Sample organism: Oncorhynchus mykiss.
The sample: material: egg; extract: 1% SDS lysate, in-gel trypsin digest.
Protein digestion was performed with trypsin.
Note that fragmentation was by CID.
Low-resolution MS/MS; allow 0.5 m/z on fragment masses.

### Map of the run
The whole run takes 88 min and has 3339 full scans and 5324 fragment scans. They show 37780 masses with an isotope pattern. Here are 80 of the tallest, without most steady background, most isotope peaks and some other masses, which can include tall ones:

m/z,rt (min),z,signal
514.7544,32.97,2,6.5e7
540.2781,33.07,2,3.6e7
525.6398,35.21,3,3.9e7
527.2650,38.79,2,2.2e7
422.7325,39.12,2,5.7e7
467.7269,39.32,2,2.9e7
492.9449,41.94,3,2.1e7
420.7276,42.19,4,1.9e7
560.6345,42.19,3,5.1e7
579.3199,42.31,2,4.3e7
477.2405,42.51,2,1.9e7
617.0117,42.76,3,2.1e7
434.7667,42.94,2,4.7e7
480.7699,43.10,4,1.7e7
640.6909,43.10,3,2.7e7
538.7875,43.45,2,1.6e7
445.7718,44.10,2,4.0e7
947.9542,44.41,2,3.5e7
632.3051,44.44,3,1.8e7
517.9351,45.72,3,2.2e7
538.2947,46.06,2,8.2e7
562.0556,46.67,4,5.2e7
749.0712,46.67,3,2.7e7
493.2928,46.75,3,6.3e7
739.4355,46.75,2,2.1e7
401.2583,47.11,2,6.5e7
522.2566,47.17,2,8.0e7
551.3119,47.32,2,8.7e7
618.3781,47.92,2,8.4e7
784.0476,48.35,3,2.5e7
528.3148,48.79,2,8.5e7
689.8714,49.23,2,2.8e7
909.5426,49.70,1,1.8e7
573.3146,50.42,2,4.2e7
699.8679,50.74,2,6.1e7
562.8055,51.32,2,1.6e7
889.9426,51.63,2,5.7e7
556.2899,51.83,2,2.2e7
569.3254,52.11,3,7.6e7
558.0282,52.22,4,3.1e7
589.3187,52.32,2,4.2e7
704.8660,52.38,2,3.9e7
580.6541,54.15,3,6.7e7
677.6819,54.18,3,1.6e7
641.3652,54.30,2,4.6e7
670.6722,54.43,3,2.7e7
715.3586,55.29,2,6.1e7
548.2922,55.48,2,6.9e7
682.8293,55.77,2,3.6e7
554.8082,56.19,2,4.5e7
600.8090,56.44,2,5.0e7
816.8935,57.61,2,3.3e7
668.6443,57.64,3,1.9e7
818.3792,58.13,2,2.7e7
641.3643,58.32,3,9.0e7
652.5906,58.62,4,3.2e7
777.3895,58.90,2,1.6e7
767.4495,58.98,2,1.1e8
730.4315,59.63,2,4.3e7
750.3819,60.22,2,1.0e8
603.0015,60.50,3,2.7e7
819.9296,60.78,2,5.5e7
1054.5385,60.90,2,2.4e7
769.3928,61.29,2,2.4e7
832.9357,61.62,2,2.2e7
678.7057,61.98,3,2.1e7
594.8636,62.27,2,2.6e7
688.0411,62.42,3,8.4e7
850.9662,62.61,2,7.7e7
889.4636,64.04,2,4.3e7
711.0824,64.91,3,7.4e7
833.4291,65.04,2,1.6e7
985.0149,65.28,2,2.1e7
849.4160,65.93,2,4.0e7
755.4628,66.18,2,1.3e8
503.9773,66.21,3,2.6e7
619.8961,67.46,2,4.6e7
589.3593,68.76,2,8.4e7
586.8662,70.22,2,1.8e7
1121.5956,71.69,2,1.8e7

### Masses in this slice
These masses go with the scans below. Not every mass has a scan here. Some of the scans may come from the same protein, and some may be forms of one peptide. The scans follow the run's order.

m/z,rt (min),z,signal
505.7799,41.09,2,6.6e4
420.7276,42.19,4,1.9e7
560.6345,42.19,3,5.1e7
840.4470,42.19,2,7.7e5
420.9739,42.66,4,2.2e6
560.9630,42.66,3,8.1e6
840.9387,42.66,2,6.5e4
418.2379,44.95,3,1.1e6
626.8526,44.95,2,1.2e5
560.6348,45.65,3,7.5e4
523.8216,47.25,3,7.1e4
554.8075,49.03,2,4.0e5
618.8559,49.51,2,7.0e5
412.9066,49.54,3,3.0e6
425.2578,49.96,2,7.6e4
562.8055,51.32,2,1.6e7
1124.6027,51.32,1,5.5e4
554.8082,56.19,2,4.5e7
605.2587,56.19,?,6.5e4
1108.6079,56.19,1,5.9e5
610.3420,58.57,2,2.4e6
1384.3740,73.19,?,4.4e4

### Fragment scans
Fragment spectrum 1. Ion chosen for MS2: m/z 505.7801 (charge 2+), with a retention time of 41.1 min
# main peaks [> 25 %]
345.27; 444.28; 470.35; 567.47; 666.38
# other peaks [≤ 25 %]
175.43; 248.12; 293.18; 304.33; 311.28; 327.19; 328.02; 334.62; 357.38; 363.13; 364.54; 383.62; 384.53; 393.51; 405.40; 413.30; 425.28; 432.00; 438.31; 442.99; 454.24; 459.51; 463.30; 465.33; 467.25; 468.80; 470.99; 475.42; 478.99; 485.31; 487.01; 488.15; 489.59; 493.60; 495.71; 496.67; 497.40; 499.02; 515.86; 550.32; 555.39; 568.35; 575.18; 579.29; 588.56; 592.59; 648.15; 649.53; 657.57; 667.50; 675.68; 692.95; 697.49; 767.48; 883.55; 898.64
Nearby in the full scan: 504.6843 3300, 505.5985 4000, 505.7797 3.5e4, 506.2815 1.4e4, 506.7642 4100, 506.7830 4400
Proposed peptides:
- KDPIIVPDN (very high)
Protein: Vitellogenin (vtg1, Q92093)
Identified fragments:
y3: 345.27
y4: 444.28
b4: 454.24
b5: 567.47
b6: 666.38
y3-H2O: 327.19
precursor-H2O^2: 496.67
b5 iso1: 568.35
b6 iso1: 667.50

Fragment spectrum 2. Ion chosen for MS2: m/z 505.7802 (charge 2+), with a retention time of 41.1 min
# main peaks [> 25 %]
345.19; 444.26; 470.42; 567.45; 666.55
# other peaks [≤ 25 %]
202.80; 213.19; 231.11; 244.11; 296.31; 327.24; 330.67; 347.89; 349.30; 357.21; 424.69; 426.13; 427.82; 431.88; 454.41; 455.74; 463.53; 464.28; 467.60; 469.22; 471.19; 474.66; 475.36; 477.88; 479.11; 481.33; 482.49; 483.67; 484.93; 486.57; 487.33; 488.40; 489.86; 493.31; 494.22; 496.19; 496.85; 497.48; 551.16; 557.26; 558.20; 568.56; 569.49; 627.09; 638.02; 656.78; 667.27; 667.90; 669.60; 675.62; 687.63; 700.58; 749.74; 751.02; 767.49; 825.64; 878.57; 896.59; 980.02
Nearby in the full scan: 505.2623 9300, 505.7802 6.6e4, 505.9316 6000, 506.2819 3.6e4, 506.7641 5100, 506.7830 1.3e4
The same precursor as scan 1 and at about the same time. Shared peaks include that scan's b4, b5, b6, y3 and y4.
Proposed peptides:
- KDPIIVPDN (very high)
Protein: Vitellogenin (vtg1, Q92093)
Identified fragments:
y3: 345.19
y4: 444.26
y7: 767.49
b4: 454.41
b5: 567.45
b6: 666.55
b8: 878.57
y3-H2O: 327.24
precursor-H2O^2: 496.85
b5 iso1: 568.56

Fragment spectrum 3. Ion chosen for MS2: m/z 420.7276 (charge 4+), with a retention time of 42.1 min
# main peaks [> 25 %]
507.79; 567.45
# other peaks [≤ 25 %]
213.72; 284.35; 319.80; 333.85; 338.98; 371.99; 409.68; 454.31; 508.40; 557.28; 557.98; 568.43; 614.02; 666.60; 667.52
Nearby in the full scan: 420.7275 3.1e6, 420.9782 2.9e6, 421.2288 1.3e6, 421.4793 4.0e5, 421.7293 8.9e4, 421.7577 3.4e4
Compared with scan 2, this peptide measures about 669.34 Da heavier. Shared peaks include scan 2's b4, b5 and b6.
Proposed peptides:
- KDPIIVPDNNYVHR (low)
Protein: Vitellogenin (vtg1, Q92093), if the peptide is right
Identified fragments:
y8^2: 507.79
y8^3: 338.98
y9^3: 371.99
y10^2: 614.02
y10^3: 409.68
b4: 454.31
b5: 567.45
b6: 666.60
b6^2: 333.85
y9^2 or y4-NH3: 557.28
b5 iso1: 568.43
b6 iso1: 667.52

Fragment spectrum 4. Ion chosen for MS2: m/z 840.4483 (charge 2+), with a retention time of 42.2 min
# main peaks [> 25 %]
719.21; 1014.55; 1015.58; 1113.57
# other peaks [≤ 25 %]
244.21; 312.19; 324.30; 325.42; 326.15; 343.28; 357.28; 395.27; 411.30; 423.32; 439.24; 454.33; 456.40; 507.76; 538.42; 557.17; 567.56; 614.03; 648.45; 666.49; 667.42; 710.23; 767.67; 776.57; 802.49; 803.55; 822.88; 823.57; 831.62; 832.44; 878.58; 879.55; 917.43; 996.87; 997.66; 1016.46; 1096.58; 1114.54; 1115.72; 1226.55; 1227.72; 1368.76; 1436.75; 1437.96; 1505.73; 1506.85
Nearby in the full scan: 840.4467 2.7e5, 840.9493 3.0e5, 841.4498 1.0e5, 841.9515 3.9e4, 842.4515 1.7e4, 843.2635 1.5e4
Compared with scan 2, this peptide measures about 669.34 Da heavier. Shared peaks include scan 2's b4, b5, b6 and b8. Moved by the same mass: that scan's y3 to 1014.55 (y8 here), y4 to 1113.57 (y9 here), y7 to 1436.75 (y12 here).
Proposed peptides:
- KDPIIVPDNNYVHR (very high)
Protein: Vitellogenin (vtg1, Q92093)
Identified fragments:
y2: 312.19
y3: 411.30
y6: 802.49
y8: 1014.55
y8^2: 507.76
y9: 1113.57
y10: 1226.55
y10^2: 614.03
y12: 1436.75
y12^2: 719.21
y13^2: 776.57
b2: 244.21
b4: 454.33
b5: 567.56
b6: 666.49
b8: 878.58
b12: 1368.76
b13: 1505.73
y9-NH3: 1096.58
b3-NH3: 324.30
b6-H2O: 648.45
precursor-H2O^2: 831.62
b6 iso1: 667.42
y6 iso1: 803.55
b8 iso1: 879.55
y8 iso1: 1015.58
y9 iso1: 1114.54
y10 iso1: 1227.72
b13 iso1: 1506.85

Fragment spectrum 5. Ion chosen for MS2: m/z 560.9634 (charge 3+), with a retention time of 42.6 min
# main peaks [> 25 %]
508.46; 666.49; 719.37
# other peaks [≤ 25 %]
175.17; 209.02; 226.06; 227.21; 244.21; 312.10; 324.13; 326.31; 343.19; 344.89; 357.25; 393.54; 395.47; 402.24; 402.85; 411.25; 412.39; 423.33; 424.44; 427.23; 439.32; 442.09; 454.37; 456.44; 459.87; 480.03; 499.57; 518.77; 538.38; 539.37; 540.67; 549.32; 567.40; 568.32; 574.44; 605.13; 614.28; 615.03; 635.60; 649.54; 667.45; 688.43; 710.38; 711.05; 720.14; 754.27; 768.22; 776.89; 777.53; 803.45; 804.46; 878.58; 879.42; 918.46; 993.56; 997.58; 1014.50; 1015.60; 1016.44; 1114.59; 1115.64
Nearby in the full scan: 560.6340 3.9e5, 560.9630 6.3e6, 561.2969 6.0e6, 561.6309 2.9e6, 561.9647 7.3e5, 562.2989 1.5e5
Against scan 4, the neutral mass is about 0.99 Da heavier. Recurring here: scan 4's b4, b5, b6, b8, y3, y10^2, y12^2 and y13^2.
Proposed peptides:
- KDPIIVPDN[Deamidated]NYVHR (very high)
Protein: Vitellogenin (vtg1, Q92093)
Identified fragments:
y1: 175.17
y3: 411.25
y4: 574.44
y5: 688.43
y5^2: 344.89
y6: 803.45
y6^2: 402.24
y7: 918.46
y7^2: 459.87
y8: 1015.60
y8^2: 508.46
y9: 1114.59
y10^2: 614.28
y12^2: 719.37
y13^2: 776.89
b2: 244.21
b4: 454.37
b5: 567.40
b6: 666.49
b8: 878.58
b9: 993.56
y8-H2O^2: 499.57
b6-NH3: 649.54
y3 iso1: 412.39
b5 iso1: 568.32
b6 iso1: 667.45
y6 iso1: 804.46
b8 iso1: 879.42
y8 iso1: 1016.44
y9 iso1: 1115.64

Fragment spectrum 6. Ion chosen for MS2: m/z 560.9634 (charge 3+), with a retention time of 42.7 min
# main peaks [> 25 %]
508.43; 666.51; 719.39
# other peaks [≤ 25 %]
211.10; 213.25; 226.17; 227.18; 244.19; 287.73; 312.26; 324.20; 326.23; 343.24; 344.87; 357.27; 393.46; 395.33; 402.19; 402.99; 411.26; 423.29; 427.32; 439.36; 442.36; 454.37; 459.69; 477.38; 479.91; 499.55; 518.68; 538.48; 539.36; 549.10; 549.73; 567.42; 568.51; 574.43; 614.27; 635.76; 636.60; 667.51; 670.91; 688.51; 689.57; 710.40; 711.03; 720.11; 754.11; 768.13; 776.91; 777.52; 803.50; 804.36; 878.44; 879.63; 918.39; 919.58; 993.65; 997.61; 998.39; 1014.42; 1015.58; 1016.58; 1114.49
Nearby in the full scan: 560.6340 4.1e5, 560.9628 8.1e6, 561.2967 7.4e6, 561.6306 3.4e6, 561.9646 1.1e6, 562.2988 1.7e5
Same precursor as scan 5 and at about the same time. Shared peaks include scan 5's y5^2, y6, y6^2, y7, y8, y8^2, y12^2 and y13^2.
Proposed peptides:
- KDPIIVPDN[Deamidated]NYVHR (high)
- KDPIIVPDNN[Deamidated]YVHR (very low)
The peaks do not settle the modification site.
Protein: Vitellogenin (vtg1, Q92093)
Identified fragments under the best match:
y2: 312.26
y3: 411.26
y4: 574.43
y5: 688.51
y5^2: 344.87
y6: 803.50
y6^2: 402.19
y7: 918.39
y8: 1015.58
y8^2: 508.43
y12^2: 719.39
y13^2: 776.91
b2: 244.19
b4: 454.37
b5: 567.42
b6: 666.51
b8: 878.44
b9: 993.65
b13^2: 754.11
y8-H2O^2: 499.55
b2-H2O: 226.17
b3-NH3: 324.20
b5 iso1: 568.51
b6 iso1: 667.51
y5 iso1: 689.57
y6 iso1: 804.36
b8 iso1: 879.63
y8 iso1: 1016.58

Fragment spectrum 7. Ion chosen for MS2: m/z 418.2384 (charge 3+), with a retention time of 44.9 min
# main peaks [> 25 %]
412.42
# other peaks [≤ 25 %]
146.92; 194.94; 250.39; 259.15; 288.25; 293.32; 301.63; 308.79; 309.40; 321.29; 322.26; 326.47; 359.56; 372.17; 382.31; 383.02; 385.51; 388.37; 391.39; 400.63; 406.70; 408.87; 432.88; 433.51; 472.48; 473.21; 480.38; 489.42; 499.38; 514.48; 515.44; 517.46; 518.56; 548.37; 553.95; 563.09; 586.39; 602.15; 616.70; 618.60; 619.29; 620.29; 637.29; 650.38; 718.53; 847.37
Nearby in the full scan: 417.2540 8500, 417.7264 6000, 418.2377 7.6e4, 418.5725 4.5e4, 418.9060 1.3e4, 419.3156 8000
Proposed peptides:
- QM[Oxidation]LTFVEIKK (very high)
Protein: Vitellogenin (vtg1, Q92093)
Identified fragments:
y3: 388.37
y4: 517.46
y5^2: 308.79
y6^2: 382.31
y7^2: 432.88
y8^2: 489.42
b3-NH3: 372.17
b4-NH3: 473.21
b5-H2O: 619.29
precursor-H2O^3: 412.42
y4 iso1: 518.56

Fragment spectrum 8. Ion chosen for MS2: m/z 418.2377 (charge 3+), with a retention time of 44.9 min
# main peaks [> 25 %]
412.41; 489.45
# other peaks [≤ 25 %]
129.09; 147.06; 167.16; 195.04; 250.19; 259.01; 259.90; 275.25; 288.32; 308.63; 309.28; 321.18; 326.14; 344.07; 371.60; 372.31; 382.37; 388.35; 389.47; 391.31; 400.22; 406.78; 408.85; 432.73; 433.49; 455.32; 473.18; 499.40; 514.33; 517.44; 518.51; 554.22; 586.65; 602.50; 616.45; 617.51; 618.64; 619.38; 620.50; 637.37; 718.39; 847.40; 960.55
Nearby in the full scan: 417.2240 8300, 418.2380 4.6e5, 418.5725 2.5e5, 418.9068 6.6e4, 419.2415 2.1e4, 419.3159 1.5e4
Same precursor as scan 7 and at about the same time. Recurring here: that scan's y3, y4, y5^2, y6^2, y7^2 and y8^2.
Proposed peptides:
- QM[Oxidation]LTFVEIKK (very high)
Protein: Vitellogenin (vtg1, Q92093)
Identified fragments:
y3: 388.35
y4: 517.44
y5: 616.45
y5^2: 308.63
y6^2: 382.37
y7^2: 432.73
y8^2: 489.45
b5: 637.37
y4-H2O: 499.40
b3-NH3: 372.31
b4-NH3: 473.18
b5-H2O: 619.38
b6-H2O: 718.39
precursor-H2O^3: 412.41
y3 iso1: 389.47
y4 iso1: 518.51
b5-H2O iso1: 620.50

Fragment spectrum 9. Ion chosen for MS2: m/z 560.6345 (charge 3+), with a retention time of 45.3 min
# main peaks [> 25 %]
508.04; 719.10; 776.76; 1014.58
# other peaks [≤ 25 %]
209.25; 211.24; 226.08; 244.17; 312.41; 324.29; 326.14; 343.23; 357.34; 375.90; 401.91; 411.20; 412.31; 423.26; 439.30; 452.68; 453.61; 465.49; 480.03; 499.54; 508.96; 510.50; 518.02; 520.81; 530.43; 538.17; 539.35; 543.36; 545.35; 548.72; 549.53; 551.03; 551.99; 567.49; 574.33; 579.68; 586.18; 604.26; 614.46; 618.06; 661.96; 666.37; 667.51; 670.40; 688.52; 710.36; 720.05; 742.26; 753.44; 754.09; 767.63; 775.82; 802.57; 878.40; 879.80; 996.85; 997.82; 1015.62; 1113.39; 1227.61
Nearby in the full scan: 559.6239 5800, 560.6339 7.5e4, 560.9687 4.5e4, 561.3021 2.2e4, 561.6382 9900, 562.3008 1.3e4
Same neutral mass as scan 4, in a different charge state, but 3 min later. Recurring here: that scan's b8, y2, y3, y6, y8, y8^2, y12^2 and y13^2.
Proposed peptides:
- KDPIIVPDNNYVHR (very high)
Protein: Vitellogenin (vtg1, Q92093)
Identified fragments:
y2: 312.41
y3: 411.20
y4: 574.33
y5: 688.52
y6: 802.57
y6^2: 401.91
y8: 1014.58
y8^2: 508.04
y12^2: 719.10
y13^2: 776.76
b2: 244.17
b5: 567.49
b6: 666.37
b8: 878.40
b13^2: 753.44
y13-H2O^2: 767.63
b2-H2O: 226.08
b3-NH3: 324.29
y9-H2O^2 or y9-NH3^2: 548.72
y3 iso1: 412.31
b6 iso1: 667.51
y8 iso1: 1015.62

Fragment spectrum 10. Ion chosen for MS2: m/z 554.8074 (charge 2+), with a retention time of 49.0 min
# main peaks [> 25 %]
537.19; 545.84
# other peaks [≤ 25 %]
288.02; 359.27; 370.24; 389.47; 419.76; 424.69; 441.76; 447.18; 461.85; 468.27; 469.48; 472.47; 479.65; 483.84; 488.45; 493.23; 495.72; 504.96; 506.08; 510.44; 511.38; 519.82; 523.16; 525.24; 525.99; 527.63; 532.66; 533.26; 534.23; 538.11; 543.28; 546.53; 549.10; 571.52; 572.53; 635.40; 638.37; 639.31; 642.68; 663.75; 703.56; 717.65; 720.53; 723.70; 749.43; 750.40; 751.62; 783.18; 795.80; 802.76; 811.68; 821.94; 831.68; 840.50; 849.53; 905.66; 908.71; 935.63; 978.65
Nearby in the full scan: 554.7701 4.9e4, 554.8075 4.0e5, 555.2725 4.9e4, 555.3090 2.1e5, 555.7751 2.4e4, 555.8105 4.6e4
Proposed peptides: none found

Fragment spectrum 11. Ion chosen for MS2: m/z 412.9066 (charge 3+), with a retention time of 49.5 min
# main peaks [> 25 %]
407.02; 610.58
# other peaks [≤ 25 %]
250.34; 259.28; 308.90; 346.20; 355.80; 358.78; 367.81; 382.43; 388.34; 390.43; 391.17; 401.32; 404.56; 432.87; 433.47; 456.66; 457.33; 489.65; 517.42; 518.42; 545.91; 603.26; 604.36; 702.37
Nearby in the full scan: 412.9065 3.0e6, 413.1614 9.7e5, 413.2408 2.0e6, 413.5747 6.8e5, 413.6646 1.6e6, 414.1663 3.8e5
Compared with scan 8, this peptide measures about 15.99 Da lighter. The peaks in common include scan 8's y4, y5^2, y6^2, y7^2 and y8^2.
Proposed peptides:
- QMLTFVEIKK (very high)
Protein: Vitellogenin (vtg1, Q92093)
Identified fragments:
y4: 517.42
y5^2: 308.90
y6^2: 382.43
y7^2: 432.87
y8^2: 489.65
b5-H2O: 603.26
precursor-H2O^3: 407.02
y4 iso1: 518.42
b5-H2O iso1: 604.36

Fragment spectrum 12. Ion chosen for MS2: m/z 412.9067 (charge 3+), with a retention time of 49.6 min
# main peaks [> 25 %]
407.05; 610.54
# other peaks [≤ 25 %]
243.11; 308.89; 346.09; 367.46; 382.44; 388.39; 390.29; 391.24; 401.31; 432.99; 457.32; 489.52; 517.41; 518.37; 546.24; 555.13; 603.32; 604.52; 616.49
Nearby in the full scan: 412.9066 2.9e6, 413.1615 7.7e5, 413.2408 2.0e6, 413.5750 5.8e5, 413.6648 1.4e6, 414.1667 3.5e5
The same precursor as scan 11 and at about the same time. Recurring here: scan 11's y4, y5^2, y6^2, y7^2 and y8^2.
Proposed peptides:
- QMLTFVEIKK (very high)
Protein: Vitellogenin (vtg1, Q92093)
Identified fragments:
y4: 517.41
y5: 616.49
y5^2: 308.89
y6^2: 382.44
y7^2: 432.99
y8^2: 489.52
b4-NH3: 457.32
b5-H2O: 603.32
precursor-H2O^3: 407.05
y4 iso1: 518.37
b5-H2O iso1: 604.52

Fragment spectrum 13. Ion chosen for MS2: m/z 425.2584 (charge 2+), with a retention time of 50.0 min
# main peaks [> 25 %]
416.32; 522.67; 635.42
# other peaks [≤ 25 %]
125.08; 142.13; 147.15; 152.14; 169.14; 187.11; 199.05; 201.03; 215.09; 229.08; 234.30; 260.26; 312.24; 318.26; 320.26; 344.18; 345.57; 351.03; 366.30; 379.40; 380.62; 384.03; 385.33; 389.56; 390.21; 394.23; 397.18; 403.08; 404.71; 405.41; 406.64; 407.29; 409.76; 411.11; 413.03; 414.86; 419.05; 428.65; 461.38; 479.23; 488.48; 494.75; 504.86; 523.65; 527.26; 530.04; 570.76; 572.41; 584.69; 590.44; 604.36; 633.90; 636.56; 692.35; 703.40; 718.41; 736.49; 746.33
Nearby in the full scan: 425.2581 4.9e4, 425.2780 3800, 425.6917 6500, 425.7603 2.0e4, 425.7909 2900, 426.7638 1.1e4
Proposed peptides:
- LTFVEIK (very high)
Protein: Vitellogenin (vtg1, Q92093)
Identified fragments:
y1: 147.15
y2: 260.26
y4: 488.48
y5: 635.42
y5^2: 318.26
y6: 736.49
b2: 215.09
b4: 461.38
b3-H2O: 344.18
b5-H2O: 572.41
a2: 187.11
precursor-H2O^2: 416.32
y5 iso1: 636.56

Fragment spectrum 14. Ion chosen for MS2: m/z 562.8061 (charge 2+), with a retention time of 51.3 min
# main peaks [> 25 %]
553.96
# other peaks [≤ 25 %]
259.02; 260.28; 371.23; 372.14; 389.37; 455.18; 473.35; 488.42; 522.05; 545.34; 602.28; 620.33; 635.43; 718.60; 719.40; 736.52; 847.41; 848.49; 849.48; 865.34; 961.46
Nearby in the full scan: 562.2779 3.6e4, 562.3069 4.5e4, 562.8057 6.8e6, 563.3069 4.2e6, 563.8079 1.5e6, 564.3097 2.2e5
Compared with scan 13, this peptide measures about 275.10 Da heavier. The peaks in common include scan 13's y2, y4 and y5.
Proposed peptides:
- QM[Oxidation]LTFVEIK (very high)
Protein: Vitellogenin (vtg1, Q92093)
Identified fragments:
y2: 260.28
y4: 488.42
y5: 635.43
y7: 849.48
b2-NH3: 259.02
b3-H2O: 371.23
b4-NH3: 473.35
b5-NH3: 620.33
b7-H2O: 847.41
b7-NH3: 848.49
b8-NH3: 961.46
y3 or b3: 389.37
precursor-H2O^2: 553.96

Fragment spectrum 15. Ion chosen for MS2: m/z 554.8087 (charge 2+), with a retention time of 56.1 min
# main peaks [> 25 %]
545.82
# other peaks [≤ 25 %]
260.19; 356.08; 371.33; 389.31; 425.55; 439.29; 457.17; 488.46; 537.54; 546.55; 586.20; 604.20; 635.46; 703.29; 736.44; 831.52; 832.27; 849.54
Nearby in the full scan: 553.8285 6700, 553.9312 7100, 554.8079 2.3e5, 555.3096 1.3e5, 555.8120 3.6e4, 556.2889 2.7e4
Against scan 13, this peptide measures about 259.10 Da heavier. The peaks in common include that scan's y4, y5 and y6.
Proposed peptides:
- QMLTFVEIK (very high)
Protein: Vitellogenin (vtg1, Q92093)
Identified fragments:
y3: 389.31
y4: 488.46
y5: 635.46
y6: 736.44
y3-H2O: 371.33
b4-NH3: 457.17
b5-NH3: 604.20
b6-NH3: 703.29
precursor-H2O^2: 545.82

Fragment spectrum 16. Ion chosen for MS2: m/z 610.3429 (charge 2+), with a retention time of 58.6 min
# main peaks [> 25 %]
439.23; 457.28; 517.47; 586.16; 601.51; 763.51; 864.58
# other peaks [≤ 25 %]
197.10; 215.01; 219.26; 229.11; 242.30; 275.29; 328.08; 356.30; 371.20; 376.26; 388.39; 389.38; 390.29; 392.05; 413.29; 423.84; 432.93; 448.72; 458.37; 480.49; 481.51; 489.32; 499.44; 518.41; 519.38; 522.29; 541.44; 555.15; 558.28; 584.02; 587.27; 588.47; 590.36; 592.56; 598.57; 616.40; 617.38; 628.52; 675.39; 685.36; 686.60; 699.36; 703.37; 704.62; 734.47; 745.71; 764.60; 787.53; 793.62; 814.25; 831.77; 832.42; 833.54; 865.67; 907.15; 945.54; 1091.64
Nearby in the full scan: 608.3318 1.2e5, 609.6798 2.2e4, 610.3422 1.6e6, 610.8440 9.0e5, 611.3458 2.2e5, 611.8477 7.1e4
Relative to scan 11, this peptide measures about 17.03 Da lighter. Recurring here: that scan's y4, y7^2 and y8^2.
Proposed peptides:
- [Gln->pyro-Glu]-QMLTFVEIKK (very high)
Protein: Vitellogenin (vtg1, Q92093)
Identified fragments:
y2: 275.29
y3: 388.39
y4: 517.47
y5: 616.40
y6: 763.51
y7: 864.58
y7^2: 432.93
y8^2: 489.32
b3: 356.30
b4: 457.28
b6: 703.37
b7: 832.42
b8: 945.54
y4-H2O: 499.44
y9-NH3: 1091.64
b4-H2O: 439.23
b6-H2O: 685.36
precursor-H2O^2: 601.51
y3 iso1: 389.38
b4 iso1: 458.37
y4 iso1: 518.41
y5 iso1: 617.38
y6 iso1: 764.60
b7 iso1: 833.54
y7 iso1: 865.67

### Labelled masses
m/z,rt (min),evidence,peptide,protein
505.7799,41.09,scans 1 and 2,KDPIIVPDN,vtg1
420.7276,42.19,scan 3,KDPIIVPDNNYVHR (uncertain),"vtg1, if the peptide is right"
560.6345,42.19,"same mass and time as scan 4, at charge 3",KDPIIVPDNNYVHR,vtg1
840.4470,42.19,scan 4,KDPIIVPDNNYVHR,vtg1
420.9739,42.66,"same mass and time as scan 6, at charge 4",KDPIIVPDN[Deamidated]NYVHR (site uncertain),vtg1
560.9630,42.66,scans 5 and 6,KDPIIVPDN[Deamidated]NYVHR,vtg1
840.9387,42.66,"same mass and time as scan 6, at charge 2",KDPIIVPDN[Deamidated]NYVHR (site uncertain),vtg1
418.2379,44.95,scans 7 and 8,QM[Oxidation]LTFVEIKK,vtg1
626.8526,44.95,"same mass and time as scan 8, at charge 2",QM[Oxidation]LTFVEIKK,vtg1
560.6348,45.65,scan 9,KDPIIVPDNNYVHR,vtg1
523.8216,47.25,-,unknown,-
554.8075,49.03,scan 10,unknown,-
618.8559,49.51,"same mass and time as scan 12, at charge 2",QMLTFVEIKK,vtg1
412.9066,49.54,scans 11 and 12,QMLTFVEIKK,vtg1
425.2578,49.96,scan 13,LTFVEIK,vtg1
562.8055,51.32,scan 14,QM[Oxidation]LTFVEIK,vtg1
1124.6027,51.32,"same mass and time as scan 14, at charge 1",QM[Oxidation]LTFVEIK,vtg1
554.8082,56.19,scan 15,QMLTFVEIK,vtg1
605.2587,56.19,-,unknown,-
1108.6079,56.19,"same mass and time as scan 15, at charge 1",QMLTFVEIK,vtg1
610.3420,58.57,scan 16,[Gln->pyro-Glu]-QMLTFVEIKK,vtg1
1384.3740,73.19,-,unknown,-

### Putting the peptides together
- Scans 1, 2, 4, 5, 6, 7, 8, 9, 11, 12, 13, 14, 15 and 16: 5 peptides of Vitellogenin (vtg1, Q92093). These scans cover residues 260-282 of its 1659 residues. Scan 3 may belong here too.